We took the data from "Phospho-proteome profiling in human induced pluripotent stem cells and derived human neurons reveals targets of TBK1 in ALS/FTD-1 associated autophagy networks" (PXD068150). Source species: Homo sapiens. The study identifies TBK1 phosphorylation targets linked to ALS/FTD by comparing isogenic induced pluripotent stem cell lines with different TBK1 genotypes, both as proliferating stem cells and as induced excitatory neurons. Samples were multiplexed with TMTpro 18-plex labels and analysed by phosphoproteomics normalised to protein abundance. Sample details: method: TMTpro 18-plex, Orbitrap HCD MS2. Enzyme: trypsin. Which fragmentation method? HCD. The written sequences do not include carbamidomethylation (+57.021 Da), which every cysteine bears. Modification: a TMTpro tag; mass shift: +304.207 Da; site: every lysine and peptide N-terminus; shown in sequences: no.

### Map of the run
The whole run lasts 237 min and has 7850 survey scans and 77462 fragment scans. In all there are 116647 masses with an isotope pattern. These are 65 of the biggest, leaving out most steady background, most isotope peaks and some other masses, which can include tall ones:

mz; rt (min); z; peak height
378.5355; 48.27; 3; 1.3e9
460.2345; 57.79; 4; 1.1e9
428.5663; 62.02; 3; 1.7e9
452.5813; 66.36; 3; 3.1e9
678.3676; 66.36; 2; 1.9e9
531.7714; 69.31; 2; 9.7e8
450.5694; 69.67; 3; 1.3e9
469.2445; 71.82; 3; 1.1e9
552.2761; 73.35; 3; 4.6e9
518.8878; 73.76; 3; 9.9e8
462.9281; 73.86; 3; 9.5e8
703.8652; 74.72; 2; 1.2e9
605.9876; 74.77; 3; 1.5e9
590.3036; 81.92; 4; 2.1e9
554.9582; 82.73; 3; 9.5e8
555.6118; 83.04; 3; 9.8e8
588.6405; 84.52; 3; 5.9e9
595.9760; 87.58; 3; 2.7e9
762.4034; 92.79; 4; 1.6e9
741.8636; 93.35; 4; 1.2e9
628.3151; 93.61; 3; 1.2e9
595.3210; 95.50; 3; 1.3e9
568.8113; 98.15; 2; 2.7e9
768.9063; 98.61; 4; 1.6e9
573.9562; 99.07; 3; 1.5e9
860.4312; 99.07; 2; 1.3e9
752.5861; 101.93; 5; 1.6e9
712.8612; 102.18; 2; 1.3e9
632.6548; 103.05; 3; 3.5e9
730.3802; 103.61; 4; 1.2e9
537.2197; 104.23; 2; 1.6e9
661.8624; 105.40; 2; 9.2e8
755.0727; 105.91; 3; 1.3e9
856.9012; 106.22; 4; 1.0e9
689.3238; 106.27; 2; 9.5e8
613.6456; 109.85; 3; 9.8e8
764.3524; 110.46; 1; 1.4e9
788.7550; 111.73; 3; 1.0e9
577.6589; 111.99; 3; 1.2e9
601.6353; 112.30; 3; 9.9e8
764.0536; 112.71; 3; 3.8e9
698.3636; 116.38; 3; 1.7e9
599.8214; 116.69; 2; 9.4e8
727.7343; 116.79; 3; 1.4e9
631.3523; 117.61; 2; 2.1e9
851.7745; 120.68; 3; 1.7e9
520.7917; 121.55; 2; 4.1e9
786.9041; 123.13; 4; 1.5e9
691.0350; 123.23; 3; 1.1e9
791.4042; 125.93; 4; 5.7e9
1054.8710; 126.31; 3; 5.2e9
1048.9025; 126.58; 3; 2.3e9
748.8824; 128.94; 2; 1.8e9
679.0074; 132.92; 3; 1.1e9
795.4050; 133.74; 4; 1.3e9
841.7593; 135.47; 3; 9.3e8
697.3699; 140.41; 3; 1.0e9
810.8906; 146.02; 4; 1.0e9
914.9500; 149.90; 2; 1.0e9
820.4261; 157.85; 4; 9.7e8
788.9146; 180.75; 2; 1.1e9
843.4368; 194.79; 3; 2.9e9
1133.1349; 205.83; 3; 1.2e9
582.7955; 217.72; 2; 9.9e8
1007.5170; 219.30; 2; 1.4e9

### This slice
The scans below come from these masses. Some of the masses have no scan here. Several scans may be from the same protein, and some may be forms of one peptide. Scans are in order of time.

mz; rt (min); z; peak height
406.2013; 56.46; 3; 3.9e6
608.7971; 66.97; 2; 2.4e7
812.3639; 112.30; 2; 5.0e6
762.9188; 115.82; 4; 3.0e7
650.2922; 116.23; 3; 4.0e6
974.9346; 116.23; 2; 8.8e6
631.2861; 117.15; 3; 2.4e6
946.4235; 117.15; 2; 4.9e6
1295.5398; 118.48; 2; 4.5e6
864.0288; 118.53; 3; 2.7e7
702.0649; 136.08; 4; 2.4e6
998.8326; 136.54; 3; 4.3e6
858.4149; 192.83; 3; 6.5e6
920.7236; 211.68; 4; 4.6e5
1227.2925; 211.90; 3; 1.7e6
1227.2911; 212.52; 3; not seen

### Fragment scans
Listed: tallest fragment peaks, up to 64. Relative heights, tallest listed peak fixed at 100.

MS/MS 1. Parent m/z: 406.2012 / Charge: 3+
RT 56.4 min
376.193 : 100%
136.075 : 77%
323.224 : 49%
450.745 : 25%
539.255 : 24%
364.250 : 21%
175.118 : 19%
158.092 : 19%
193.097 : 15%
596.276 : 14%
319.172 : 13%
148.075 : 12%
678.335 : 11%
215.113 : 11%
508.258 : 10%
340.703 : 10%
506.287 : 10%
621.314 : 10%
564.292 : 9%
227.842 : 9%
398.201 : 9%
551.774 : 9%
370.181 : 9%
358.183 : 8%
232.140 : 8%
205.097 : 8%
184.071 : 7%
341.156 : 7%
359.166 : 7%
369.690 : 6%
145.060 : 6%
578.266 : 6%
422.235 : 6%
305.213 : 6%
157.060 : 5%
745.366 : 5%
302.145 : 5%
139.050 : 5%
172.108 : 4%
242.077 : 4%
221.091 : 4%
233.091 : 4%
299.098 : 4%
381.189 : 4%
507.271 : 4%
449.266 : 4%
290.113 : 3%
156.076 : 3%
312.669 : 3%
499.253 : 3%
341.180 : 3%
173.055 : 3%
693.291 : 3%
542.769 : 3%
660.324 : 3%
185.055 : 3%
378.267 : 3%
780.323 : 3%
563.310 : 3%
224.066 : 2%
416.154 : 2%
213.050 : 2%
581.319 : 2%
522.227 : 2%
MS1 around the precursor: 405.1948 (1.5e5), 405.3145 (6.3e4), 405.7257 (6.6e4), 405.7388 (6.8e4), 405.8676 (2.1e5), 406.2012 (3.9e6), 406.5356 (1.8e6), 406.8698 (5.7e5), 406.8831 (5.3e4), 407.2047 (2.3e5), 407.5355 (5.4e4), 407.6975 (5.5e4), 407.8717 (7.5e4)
Peak annotations: 175.118 y1, 232.140 y2, 319.172 y3, 376.193 y4, 539.255 y5, 596.276 y6, 506.287 b3, 621.314 b4, 678.335 b5, 158.092 y1-NH3, 215.113 y2-NH3, 302.145 y3-NH3, 358.183 y4-H2O, 359.166 y4-NH3, 522.227 y5-NH3, 578.266 y6-H2O, 693.291 y7-H2O, 780.323 y8-H2O, 660.324 b5-H2O, 145.060 int(GS), 173.055 int(DG), 193.097 int(GY-CO), 221.091 int(GY), 136.075 immonium Y, 305.213 cleaved tag
Candidates, best first: {"GGSDGYGSGR": "confident"}

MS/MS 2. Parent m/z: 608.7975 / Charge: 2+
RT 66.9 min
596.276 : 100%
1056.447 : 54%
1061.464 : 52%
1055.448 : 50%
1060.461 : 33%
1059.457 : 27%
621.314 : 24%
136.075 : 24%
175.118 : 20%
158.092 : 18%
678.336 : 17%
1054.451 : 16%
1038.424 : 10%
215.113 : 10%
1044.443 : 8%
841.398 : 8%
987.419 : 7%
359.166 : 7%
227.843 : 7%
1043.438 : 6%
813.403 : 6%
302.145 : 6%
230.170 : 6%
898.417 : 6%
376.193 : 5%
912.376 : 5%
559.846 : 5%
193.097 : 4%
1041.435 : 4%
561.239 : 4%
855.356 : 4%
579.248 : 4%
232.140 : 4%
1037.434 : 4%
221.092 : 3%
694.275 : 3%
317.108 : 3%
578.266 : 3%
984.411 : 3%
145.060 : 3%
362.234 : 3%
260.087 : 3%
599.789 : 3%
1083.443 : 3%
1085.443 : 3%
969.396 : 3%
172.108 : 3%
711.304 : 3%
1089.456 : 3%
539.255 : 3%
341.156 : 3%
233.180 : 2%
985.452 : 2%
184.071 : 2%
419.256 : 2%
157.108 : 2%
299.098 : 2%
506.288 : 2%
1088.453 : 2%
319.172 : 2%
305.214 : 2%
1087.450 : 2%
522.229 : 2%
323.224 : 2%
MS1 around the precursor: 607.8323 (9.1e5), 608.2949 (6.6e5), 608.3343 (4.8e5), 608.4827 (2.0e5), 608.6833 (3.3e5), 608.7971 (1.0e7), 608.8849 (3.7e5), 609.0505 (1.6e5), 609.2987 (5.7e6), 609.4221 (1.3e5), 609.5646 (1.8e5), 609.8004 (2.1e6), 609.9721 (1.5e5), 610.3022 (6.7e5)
The same neutral mass as scan 1, at another charge, but 11 min later. The peaks in common include that scan's b4, b5, y1, y2, y3, y4, y5 and y6.
Peak annotations: 175.118 y1, 232.140 y2, 319.172 y3, 376.193 y4, 539.255 y5, 596.276 y6, 711.304 y7, 855.356 y9, 362.234 b1, 419.256 b2, 506.288 b3, 621.314 b4, 678.336 b5, 841.398 b6, 898.417 b7, 985.452 b8, 157.108 y1-H2O, 158.092 y1-NH3, 215.113 y2-NH3, 302.145 y3-NH3, 359.166 y4-NH3, 522.229 y5-NH3, 578.266 y6-H2O, 579.248 y6-NH3, 694.275 y7-NH3, 813.403 a6, 599.789 precursor-H2O²⁺, 145.060 int(GS), 193.097 int(GY-CO), 221.092 int(GY), 260.087 int(GSD), 317.108 int(GSDG), 136.075 immonium Y, 305.214 cleaved tag
Candidates, best first: {"GGSDGYGSGR": "confident"}

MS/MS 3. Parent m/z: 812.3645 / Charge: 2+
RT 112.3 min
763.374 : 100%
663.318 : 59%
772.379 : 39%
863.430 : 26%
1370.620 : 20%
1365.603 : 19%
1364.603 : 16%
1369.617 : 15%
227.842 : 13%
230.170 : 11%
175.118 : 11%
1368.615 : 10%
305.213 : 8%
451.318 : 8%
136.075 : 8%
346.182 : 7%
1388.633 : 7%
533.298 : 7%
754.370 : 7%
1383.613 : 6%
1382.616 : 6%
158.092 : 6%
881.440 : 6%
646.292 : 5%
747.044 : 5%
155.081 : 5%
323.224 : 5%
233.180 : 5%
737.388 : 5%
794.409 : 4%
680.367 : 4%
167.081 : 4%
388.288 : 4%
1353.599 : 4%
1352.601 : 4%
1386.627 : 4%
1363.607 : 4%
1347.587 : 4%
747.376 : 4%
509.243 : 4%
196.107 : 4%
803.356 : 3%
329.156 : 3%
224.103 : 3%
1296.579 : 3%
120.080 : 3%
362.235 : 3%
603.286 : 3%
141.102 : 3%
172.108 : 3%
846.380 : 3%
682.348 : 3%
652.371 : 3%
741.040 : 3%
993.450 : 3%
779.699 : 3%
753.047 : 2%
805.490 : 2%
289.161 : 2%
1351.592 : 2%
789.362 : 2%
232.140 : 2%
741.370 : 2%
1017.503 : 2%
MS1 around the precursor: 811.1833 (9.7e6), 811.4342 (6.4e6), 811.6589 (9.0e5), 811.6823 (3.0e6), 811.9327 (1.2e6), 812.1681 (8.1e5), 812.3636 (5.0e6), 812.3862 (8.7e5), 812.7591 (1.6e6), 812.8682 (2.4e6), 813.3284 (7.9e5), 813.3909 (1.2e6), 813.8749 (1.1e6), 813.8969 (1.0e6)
Peak annotations: 175.118 y1, 232.140 y2, 289.161 y3, 346.182 y4, 509.243 y5, 663.318 y7, 362.235 b1, 533.298 b3, 680.367 b4, 737.388 b5, 794.409 b6, 158.092 y1-NH3, 329.156 y4-NH3, 646.292 y7-NH3, 789.362 y9-H3PO4, 846.380 y10-H3PO4, 993.450 y11-H3PO4, 863.430 b7-H3PO4, 1017.503 b9-H3PO4, 652.371 a4, 763.374 precursor-H3PO4²⁺, 803.356 precursor-H2O²⁺, 155.081 int(PG), 120.080 immonium F, 136.075 immonium Y, 305.213 cleaved tag
Candidates, best first: {"GGNFGGS[Phospho]PGYGGGR": "confident"}

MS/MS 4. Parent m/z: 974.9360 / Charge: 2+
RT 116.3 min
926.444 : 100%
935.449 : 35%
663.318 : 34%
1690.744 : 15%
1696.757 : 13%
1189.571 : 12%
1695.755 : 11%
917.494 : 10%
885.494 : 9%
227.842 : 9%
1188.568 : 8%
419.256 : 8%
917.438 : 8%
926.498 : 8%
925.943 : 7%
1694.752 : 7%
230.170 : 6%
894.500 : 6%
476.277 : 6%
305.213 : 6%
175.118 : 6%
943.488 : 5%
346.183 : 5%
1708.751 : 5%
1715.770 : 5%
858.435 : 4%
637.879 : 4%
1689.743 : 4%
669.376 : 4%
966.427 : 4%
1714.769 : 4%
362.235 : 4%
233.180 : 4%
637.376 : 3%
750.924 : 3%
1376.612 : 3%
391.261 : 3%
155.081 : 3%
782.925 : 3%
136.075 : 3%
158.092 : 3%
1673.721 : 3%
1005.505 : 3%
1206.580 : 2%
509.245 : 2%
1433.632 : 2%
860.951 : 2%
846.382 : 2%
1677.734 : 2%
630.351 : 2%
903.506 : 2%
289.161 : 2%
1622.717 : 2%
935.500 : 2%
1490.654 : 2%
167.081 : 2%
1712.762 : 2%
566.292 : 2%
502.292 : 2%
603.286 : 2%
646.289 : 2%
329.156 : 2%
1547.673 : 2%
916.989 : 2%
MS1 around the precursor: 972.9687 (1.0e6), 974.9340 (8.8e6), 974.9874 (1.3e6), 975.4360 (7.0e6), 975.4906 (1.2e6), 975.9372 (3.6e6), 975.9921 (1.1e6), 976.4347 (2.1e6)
Compared with scan 3, this peptide measures about 325.14 Da heavier. The peaks in common include that scan's b1, y1, y3, y4, y5 and y7. Shifted by that mass: that scan's b3 to 858.435 (b8 here), b4 to 1005.505 (b9 here).
Peak annotations: 175.118 y1, 289.161 y3, 346.183 y4, 509.245 y5, 663.318 y7, 362.235 b1, 419.256 b2, 476.277 b3, 630.351 b5, 858.435 b8, 1005.505 b9, 158.092 y1-NH3, 329.156 y4-NH3, 646.289 y7-NH3, 846.382 y10-H3PO4, 1188.568 b12-H3PO4, 391.261 a2, 925.943 precursor-H3PO4²⁺, 966.427 precursor-NH3²⁺, 136.075 immonium Y, 305.213 cleaved tag, 1189.571 b12-H3PO4 iso1
Candidates, best first: {"GGGPGGGNFGGS[Phospho]PGYGGGR": "confident"}

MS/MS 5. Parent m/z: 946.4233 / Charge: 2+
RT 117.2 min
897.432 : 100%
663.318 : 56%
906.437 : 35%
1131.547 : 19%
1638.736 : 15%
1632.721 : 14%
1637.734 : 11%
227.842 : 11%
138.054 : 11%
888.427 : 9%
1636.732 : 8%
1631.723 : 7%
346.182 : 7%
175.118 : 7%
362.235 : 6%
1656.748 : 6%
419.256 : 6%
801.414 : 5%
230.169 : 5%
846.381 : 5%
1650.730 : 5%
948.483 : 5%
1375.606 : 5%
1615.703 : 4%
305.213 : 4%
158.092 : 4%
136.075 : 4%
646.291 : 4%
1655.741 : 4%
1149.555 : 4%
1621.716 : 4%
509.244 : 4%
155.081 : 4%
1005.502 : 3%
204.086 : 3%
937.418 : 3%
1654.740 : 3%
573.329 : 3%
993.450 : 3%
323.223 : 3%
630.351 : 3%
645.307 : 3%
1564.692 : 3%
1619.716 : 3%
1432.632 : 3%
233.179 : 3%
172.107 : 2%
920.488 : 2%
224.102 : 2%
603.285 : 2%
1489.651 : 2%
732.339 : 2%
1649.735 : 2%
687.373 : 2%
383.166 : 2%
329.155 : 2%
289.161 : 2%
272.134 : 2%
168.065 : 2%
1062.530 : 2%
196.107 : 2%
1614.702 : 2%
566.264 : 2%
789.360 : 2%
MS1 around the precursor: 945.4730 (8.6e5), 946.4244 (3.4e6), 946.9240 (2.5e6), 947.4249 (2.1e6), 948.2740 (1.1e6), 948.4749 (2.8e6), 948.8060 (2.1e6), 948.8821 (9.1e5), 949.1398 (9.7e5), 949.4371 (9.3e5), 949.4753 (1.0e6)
Relative to scan 4, this peptide measures about 57.03 Da lighter. Shared peaks include scan 4's b1, b2, y1, y3, y4, y5 and y7. Moved by the same mass: that scan's b5 to 573.329 (b4 here), b8 to 801.414 (b7 here), b9 to 948.483 (b8 here).
Peak annotations: 175.118 y1, 289.161 y3, 346.182 y4, 509.244 y5, 566.264 y6, 663.318 y7, 362.235 b1, 419.256 b2, 573.329 b4, 630.351 b5, 687.373 b6, 801.414 b7, 948.483 b8, 1005.502 b9, 1062.530 b10, 158.092 y1-NH3, 272.134 y3-NH3, 329.155 y4-NH3, 646.291 y7-NH3, 732.339 y8-H3PO4, 789.360 y9-H3PO4, 846.381 y10-H3PO4, 993.450 y11-H3PO4, 1375.606 y16-H3PO4, 1432.632 y17-H3PO4, 1131.547 b11-H3PO4, 920.488 a8, 897.432 precursor-H3PO4²⁺, 937.418 precursor-H2O²⁺, 155.081 int(GP), 383.166 int(PGGGN), 136.075 immonium Y, 305.213 cleaved tag
Candidates, best first: {"GGPGGGNFGGS[Phospho]PGYGGGR": "confident"}

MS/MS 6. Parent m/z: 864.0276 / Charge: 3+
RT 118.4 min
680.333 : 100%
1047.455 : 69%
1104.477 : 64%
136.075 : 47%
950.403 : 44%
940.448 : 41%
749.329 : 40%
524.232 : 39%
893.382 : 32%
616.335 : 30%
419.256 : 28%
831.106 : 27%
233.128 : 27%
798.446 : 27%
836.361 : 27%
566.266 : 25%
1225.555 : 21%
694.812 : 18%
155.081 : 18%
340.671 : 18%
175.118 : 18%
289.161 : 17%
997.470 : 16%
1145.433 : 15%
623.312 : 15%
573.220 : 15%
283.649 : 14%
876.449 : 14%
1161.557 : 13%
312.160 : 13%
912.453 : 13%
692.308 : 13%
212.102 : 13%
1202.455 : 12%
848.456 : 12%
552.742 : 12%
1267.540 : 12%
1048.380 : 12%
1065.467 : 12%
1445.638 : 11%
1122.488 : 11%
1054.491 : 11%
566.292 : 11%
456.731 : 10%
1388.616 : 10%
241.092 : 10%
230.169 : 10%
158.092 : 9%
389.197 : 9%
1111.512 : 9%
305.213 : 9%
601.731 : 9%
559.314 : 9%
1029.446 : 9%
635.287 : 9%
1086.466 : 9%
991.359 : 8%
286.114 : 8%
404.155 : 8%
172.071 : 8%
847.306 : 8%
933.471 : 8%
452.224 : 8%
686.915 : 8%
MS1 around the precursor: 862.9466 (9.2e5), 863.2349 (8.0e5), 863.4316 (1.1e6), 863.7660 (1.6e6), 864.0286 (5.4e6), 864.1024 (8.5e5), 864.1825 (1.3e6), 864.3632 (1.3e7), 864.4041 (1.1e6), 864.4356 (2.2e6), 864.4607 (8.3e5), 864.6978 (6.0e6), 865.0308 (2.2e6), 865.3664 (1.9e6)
Peak annotations: 175.118 y1, 289.161 y3, 452.224 y4, 566.266 y6, 847.306 y9, 991.359 y11, 1048.380 y12, 1145.433 y13, 573.220 y13²⁺, 1202.455 y14, 601.731 y14²⁺, 419.256 b1, 566.292 b2, 623.312 b3, 680.333 b4, 940.448 b6, 997.470 b7, 1054.491 b8, 1111.512 b9, 1225.555 b10, 1388.616 b11, 1445.638 b12, 158.092 y1-NH3, 635.287 y7-H3PO4, 692.308 y8-H3PO4, 749.329 y9-H3PO4, 836.361 y10-H3PO4, 893.382 y11-H3PO4, 950.403 y12-H3PO4, 1047.455 y13-H3PO4, 524.232 y13-H3PO4²⁺, 1104.477 y14-H3PO4, 552.742 y14-H3PO4²⁺, 1267.540 y15-H3PO4, 559.314 b3-CH4SO, 616.335 b4-CH4SO, 876.449 b6-CH4SO, 933.471 b7-CH4SO, 1161.557 b10-CH4SO, 912.453 a6, 155.081 int(GP), 172.071 int(GN), 212.102 int(GGP), 286.114 int(GGGN), 136.075 immonium Y, 305.213 cleaved tag
Candidates, best first: {"NM[Oxidation]GGPYGGGNYGPGGSGGS[Phospho]GGYGGR": "confident"}

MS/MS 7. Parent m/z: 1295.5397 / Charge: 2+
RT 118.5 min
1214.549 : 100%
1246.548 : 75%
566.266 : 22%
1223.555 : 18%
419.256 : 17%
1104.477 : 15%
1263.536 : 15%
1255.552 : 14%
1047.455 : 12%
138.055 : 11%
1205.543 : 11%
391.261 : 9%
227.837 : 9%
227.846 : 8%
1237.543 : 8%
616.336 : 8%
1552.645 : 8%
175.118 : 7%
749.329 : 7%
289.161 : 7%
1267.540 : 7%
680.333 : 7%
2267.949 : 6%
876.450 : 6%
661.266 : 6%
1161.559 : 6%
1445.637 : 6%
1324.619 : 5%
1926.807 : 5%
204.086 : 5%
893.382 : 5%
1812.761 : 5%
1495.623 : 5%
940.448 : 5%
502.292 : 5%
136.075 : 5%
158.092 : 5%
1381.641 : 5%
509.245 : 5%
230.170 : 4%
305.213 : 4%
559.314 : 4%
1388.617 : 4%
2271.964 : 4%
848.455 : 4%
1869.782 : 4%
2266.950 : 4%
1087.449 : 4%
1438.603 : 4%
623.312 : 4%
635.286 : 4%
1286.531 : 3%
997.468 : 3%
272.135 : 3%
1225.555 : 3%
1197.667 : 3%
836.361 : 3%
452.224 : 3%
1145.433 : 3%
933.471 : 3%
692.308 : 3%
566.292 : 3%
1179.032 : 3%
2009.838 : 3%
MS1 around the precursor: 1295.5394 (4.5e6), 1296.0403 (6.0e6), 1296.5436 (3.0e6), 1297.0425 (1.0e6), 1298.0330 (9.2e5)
Same neutral mass as scan 6, at another charge and at about the same time. The peaks in common include that scan's b10, b11, b12, y1, y3, y4, y6 and y13.
Peak annotations: 175.118 y1, 289.161 y3, 452.224 y4, 509.245 y5, 566.266 y6, 1145.433 y13, 419.256 b1, 566.292 b2, 623.312 b3, 680.333 b4, 940.448 b6, 997.468 b7, 1225.555 b10, 1388.617 b11, 1445.637 b12, 158.092 y1-NH3, 272.135 y3-NH3, 635.286 y7-H3PO4, 692.308 y8-H3PO4, 749.329 y9-H3PO4, 836.361 y10-H3PO4, 893.382 y11-H3PO4, 1047.455 y13-H3PO4, 1104.477 y14-H3PO4, 1267.540 y15-H3PO4, 1438.603 y17-H3PO4, 1495.623 y18-H3PO4, 1552.645 y19-H3PO4, 1812.761 y21-H3PO4, 1869.782 y22-H3PO4, 502.292 b2-CH4SO, 559.314 b3-CH4SO, 616.336 b4-CH4SO, 876.450 b6-CH4SO, 933.471 b7-CH4SO, 1161.559 b10-CH4SO, 1324.619 b11-CH4SO, 1381.641 b12-CH4SO, 391.261 a1, 1246.548 precursor-H3PO4²⁺, 1263.536 precursor-CH4SO²⁺, 1286.531 precursor-H2O²⁺, 136.075 immonium Y, 305.213 cleaved tag
Candidates, best first: {"NM[Oxidation]GGPYGGGNYGPGGSGGS[Phospho]GGYGGR": "confident"}

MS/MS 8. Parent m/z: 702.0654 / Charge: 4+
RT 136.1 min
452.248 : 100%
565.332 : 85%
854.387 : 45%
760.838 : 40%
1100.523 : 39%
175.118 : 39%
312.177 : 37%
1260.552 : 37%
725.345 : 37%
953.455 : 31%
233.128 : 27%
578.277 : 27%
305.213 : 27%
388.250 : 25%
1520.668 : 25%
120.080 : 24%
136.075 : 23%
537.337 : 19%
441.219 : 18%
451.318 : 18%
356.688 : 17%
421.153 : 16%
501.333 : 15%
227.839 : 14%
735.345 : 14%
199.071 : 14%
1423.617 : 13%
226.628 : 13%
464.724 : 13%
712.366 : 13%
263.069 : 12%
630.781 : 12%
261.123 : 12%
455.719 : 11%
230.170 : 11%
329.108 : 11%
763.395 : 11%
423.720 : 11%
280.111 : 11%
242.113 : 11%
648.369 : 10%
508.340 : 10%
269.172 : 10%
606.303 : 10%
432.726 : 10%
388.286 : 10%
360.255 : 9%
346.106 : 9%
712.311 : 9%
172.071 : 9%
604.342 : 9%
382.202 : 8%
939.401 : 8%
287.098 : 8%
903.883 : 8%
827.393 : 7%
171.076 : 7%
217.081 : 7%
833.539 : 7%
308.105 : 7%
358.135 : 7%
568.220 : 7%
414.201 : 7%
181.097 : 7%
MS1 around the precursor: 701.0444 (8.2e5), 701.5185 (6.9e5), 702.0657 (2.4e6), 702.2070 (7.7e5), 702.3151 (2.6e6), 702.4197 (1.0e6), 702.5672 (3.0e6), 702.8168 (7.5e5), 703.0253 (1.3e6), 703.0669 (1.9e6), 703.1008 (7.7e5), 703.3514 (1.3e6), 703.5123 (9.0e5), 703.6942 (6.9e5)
Peak annotations: 175.118 y1, 312.177 y2, 441.219 y3, 578.277 y4, 725.345 y5, 854.387 y6, 953.455 y7, 1100.523 y8, 1260.552 y9, 630.781 y9²⁺, 1423.617 y10, 712.311 y10²⁺, 1520.668 y11, 760.838 y11²⁺, 903.883 y14²⁺, 939.401 y15²⁺, 452.248 b1, 565.332 b2, 712.366 b3, 827.393 b4, 501.333 b2-CH4SO, 648.369 b3-CH4SO, 763.395 b4-CH4SO, 537.337 a2, 172.071 int(GN), 199.071 int(DT-H2O), 217.081 int(DT), 233.128 int(PY-CO), 261.123 int(PY), 263.069 int(M[Oxidation]D), 280.111 int(CF-CO), 287.098 int(GND), 308.105 int(CF), 358.135 int(AGND), 421.153 int(PYC), 568.220 int(PYCF), 120.080 immonium F, 136.075 immonium Y, 305.213 cleaved tag
Candidates, best first: {"M[Oxidation]IM[Oxidation]DTAGNDPYCFVEFHEHR": "confident"}

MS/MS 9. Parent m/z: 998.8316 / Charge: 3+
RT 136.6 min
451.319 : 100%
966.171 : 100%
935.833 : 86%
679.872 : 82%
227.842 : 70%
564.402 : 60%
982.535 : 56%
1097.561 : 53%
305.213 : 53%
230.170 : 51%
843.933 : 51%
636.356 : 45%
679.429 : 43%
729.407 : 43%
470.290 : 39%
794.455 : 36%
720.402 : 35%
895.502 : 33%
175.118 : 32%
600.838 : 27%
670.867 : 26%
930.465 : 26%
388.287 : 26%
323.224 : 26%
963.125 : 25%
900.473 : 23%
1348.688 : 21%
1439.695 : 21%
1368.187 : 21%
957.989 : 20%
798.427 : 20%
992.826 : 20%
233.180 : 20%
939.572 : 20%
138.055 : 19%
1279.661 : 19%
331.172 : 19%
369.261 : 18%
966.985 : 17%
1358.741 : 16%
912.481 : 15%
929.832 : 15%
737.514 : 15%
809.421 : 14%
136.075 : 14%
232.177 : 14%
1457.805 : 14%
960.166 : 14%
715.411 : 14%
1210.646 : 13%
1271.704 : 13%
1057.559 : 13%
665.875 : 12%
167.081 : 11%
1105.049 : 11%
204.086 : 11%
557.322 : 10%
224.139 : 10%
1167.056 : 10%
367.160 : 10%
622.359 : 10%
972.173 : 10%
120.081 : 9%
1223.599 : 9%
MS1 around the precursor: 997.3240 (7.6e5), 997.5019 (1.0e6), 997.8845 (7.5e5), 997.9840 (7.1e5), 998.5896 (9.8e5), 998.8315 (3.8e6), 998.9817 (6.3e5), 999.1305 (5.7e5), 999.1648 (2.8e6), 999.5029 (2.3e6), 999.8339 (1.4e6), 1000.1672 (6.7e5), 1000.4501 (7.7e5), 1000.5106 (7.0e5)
Peak annotations: 451.319 y1, 564.402 y2, 679.429 y3, 794.455 y4, 895.502 y5, 982.535 y6, 1097.561 y7, 1210.646 y8, 737.514 b1, 369.261 b1²⁺, 939.572 b3, 470.290 b3²⁺, 557.322 b5²⁺, 600.838 b6²⁺, 1271.704 b7, 636.356 b7²⁺, 1358.741 b8, 679.872 b8²⁺, 1457.805 b9, 729.407 b9²⁺, 809.421 b10²⁺, 1279.661 y9-H3PO4, 1439.695 y10-H3PO4, 670.867 b8-H2O²⁺, 720.402 b9-H2O²⁺, 843.933 b11-H3PO4²⁺, 900.473 b12-H3PO4²⁺, 957.989 b13-H3PO4²⁺, 1167.056 b17-H3PO4²⁺, 1223.599 b18-H3PO4²⁺, 966.171 precursor-H3PO4³⁺, 992.826 precursor-H2O³⁺, 305.213 cleaved tag
Candidates, best first: {"KSDSSSASVCS[Phospho]IDSTDDLK": "confident"}

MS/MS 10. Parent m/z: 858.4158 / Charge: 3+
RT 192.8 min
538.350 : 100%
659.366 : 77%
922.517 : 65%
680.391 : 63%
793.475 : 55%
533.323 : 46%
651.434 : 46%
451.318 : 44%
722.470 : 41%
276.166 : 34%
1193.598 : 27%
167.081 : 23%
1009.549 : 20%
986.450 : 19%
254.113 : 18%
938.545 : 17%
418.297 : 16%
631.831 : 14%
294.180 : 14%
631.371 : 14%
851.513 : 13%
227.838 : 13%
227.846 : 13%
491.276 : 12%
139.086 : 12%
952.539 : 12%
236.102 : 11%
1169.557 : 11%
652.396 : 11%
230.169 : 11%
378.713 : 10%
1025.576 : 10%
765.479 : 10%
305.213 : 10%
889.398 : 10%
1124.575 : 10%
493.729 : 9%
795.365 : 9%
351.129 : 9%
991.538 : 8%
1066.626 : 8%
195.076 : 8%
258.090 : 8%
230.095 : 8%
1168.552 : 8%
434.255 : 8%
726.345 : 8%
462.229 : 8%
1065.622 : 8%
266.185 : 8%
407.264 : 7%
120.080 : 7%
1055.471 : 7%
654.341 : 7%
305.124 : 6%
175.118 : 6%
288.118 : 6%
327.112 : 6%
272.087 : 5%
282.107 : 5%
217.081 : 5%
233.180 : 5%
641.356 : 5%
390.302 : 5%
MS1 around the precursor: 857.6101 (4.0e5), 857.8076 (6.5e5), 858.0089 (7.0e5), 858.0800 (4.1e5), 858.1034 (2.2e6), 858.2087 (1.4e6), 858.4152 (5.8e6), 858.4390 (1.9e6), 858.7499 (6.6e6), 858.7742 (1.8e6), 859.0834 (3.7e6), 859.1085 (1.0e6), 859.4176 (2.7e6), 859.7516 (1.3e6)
Peak annotations: 451.318 y1, 538.350 y2, 651.434 y3, 722.470 y4, 851.513 y5, 938.545 y6, 1025.576 y7, 418.297 b1, 533.323 b2, 680.391 b3, 793.475 b4, 922.517 b5, 1009.549 b6, 1124.575 b7, 991.538 b6-H2O, 1193.598 b8-H3PO4, 390.302 a1, 652.396 a3, 765.479 a4, 217.081 int(ES), 230.095 int(PC-CO), 258.090 int(PC), 288.118 int(SEA), 120.080 immonium F, 305.213 cleaved tag
Candidates, best first: {"LDFIESDS[Phospho]PCSSEALSK": "confident"}

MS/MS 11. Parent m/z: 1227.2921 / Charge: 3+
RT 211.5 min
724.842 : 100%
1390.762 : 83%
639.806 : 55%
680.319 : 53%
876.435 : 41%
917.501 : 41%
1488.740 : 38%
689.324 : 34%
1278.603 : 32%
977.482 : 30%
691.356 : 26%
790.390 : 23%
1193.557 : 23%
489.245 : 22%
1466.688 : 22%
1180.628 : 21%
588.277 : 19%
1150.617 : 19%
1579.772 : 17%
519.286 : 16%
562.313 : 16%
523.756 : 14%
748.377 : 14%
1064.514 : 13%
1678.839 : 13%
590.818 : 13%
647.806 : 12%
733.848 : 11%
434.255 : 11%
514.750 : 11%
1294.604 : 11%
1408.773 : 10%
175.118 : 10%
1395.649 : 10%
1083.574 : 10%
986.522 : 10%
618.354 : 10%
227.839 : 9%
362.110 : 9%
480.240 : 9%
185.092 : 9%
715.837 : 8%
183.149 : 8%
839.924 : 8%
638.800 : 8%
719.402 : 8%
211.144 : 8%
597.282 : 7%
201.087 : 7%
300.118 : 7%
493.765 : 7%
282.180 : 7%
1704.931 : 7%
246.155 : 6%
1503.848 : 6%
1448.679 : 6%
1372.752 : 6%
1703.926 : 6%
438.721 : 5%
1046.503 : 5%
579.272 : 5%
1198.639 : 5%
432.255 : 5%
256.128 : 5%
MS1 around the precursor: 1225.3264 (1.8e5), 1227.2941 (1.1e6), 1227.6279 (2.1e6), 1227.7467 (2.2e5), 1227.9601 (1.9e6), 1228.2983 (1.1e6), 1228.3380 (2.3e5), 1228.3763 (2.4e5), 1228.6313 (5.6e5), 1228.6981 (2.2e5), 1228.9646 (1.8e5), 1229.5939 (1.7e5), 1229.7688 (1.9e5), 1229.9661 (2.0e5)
Peak annotations: 175.118 y1, 246.155 y2, 432.255 y4, 519.286 y5, 618.354 y6, 719.402 y7, 917.501 y9, 1278.603 y12, 639.806 y12²⁺, 1488.740 y14, 434.255 b1, 562.313 b2, 691.356 b3, 748.377 b4, 876.435 b5, 977.482 b6, 1064.514 b7, 1193.557 b8, 1294.604 b9, 1395.649 b10, 1466.688 b11, 1579.772 b12, 1678.839 b13, 986.522 y10-H3PO4, 493.765 y10-H3PO4²⁺, 1083.574 y11-H3PO4, 1180.628 y12-H3PO4, 590.818 y12-H3PO4²⁺, 1390.762 y14-H3PO4, 1503.848 y15-H3PO4, 1703.926 y17-H3PO4, 1046.503 b7-H2O, 1448.679 b11-H2O, 183.149 int(LP-CO), 201.087 int(AE), 211.144 int(LP), 362.110 int(PPS[Phospho]), 1704.931 y17-H3PO4 iso1
Candidates, best first: {"EQEGQTSETTAIVSIAELPLPPS[Phospho]PTTVSSVAR": "confident"}

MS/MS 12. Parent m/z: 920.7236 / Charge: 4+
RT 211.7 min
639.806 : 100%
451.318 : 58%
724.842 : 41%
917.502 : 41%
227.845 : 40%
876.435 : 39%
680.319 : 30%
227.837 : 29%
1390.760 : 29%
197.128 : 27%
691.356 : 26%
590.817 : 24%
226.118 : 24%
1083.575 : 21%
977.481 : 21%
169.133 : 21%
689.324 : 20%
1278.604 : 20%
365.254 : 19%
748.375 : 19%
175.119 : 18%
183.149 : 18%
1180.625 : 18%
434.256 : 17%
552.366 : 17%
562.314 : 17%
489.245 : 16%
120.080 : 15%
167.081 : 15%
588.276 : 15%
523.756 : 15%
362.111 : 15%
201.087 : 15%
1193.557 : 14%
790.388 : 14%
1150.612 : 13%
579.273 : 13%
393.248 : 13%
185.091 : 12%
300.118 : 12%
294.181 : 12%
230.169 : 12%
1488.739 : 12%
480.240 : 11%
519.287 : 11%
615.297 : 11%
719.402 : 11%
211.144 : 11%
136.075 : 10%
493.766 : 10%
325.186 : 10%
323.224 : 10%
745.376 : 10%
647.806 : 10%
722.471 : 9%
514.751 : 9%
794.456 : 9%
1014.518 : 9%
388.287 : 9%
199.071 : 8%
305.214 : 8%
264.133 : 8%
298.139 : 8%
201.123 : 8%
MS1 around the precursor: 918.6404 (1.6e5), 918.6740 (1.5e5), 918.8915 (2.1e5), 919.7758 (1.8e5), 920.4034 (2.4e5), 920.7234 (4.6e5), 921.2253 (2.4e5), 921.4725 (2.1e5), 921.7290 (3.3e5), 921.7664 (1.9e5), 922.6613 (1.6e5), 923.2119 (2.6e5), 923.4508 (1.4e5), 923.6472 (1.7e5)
Same neutral mass as scan 11, in a different charge state and at about the same time. Shared peaks include scan 11's b8, y1, y5, y7, y9, y12, y12²⁺ and y14.
Peak annotations: 175.119 y1, 519.287 y5, 719.402 y7, 917.502 y9, 1278.604 y12, 639.806 y12²⁺, 1488.739 y14, 434.256 b1, 562.314 b2, 691.356 b3, 748.375 b4, 876.435 b5, 977.481 b6, 1193.557 b8, 493.766 y10-H3PO4²⁺, 1083.575 y11-H3PO4, 1180.625 y12-H3PO4, 590.817 y12-H3PO4²⁺, 1390.760 y14-H3PO4, 362.111 int(PPS[Phospho]), 305.214 cleaved tag
Candidates, best first: {"EQEGQTSETTAIVSIAELPLPPS[Phospho]PTTVSSVAR": "probable"}

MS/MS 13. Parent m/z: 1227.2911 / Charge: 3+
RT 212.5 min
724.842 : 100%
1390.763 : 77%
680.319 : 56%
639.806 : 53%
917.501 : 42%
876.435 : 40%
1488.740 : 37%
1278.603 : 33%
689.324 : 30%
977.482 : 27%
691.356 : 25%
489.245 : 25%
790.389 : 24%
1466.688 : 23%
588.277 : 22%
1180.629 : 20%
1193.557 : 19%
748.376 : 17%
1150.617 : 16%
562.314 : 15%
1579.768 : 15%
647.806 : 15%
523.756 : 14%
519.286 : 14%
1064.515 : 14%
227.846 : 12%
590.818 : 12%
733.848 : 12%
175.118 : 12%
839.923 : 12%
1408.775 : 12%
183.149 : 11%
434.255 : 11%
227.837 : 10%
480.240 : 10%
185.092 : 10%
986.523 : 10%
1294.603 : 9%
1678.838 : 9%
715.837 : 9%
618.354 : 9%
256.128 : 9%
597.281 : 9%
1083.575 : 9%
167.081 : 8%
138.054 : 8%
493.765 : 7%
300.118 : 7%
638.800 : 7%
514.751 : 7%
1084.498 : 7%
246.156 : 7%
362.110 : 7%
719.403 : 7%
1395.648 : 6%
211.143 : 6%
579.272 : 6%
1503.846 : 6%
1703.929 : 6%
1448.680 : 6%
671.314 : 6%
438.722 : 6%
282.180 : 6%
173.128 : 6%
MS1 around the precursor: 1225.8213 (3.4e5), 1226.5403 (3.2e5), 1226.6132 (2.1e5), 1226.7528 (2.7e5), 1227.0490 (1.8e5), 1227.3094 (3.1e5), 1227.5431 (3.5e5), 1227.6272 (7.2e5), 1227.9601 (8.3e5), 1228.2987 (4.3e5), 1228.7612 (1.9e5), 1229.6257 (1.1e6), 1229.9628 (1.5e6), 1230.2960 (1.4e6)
Same precursor as scan 11. Recurring here: scan 11's y2, y5, y6, y7, y9, y12, y12²⁺ and y14.
Peak annotations: 175.118 y1, 246.156 y2, 519.286 y5, 618.354 y6, 719.403 y7, 917.501 y9, 1084.498 y10, 1278.603 y12, 639.806 y12²⁺, 1488.740 y14, 434.255 b1, 562.314 b2, 691.356 b3, 748.376 b4, 876.435 b5, 977.482 b6, 1064.515 b7, 1193.557 b8, 1294.603 b9, 1395.648 b10, 1466.688 b11, 1579.768 b12, 1678.838 b13, 986.523 y10-H3PO4, 493.765 y10-H3PO4²⁺, 1083.575 y11-H3PO4, 1180.629 y12-H3PO4, 590.818 y12-H3PO4²⁺, 1390.763 y14-H3PO4, 1503.846 y15-H3PO4, 1703.929 y17-H3PO4, 1448.680 b11-H2O, 183.149 int(LP-CO), 211.143 int(LP), 362.110 int(PPS[Phospho])
Candidates, best first: {"EQEGQTSETTAIVSIAELPLPPS[Phospho]PTTVSSVAR": "confident"}

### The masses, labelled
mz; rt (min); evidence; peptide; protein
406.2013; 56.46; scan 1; GGSDGYGSGR; HNRNPA2B1
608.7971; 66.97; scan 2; GGSDGYGSGR; HNRNPA2B1
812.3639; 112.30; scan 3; GGNFGGS[Phospho]PGYGGGR; HNRNPA2B1
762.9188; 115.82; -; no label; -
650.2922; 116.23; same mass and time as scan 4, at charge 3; GGGPGGGNFGGS[Phospho]PGYGGGR; HNRNPA2B1
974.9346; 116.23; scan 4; GGGPGGGNFGGS[Phospho]PGYGGGR; HNRNPA2B1
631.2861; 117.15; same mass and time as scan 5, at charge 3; GGPGGGNFGGS[Phospho]PGYGGGR; HNRNPA2B1
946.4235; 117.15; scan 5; GGPGGGNFGGS[Phospho]PGYGGGR; HNRNPA2B1
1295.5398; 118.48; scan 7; NM[Oxidation]GGPYGGGNYGPGGSGGS[Phospho]GGYGGR; HNRNPA2B1
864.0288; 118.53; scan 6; NM[Oxidation]GGPYGGGNYGPGGSGGS[Phospho]GGYGGR; HNRNPA2B1
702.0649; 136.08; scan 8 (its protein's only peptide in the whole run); M[Oxidation]IM[Oxidation]DTAGNDPYCFVEFHEHR; TIA1 (rests on one peptide)
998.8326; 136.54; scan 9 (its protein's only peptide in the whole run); KSDSSSASVCS[Phospho]IDSTDDLK; PWWP2A (rests on one peptide)
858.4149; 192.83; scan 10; LDFIESDS[Phospho]PCSSEALSK; EIF4G3
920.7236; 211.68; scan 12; EQEGQTSETTAIVSIAELPLPPS[Phospho]PTTVSSVAR; EIF4G3
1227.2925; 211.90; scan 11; EQEGQTSETTAIVSIAELPLPPS[Phospho]PTTVSSVAR; EIF4G3
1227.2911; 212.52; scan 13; EQEGQTSETTAIVSIAELPLPPS[Phospho]PTTVSSVAR; EIF4G3

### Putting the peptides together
- Scans 1, 2, 3, 4, 5, 6 and 7: 5 peptides of Heterogeneous nuclear ribonucleoproteins A2/B1 (HNRNPA2B1, P22626). These scans cover residues 229-238, 248-266 and 326-350 of its 353 residues.
- Scans 10, 11, 12 and 13: 2 peptides of Eukaryotic translation initiation factor 4 gamma 3 (EIF4G3, O43432). These scans cover residues 245-276 and 1402-1418 of its 1585 residues.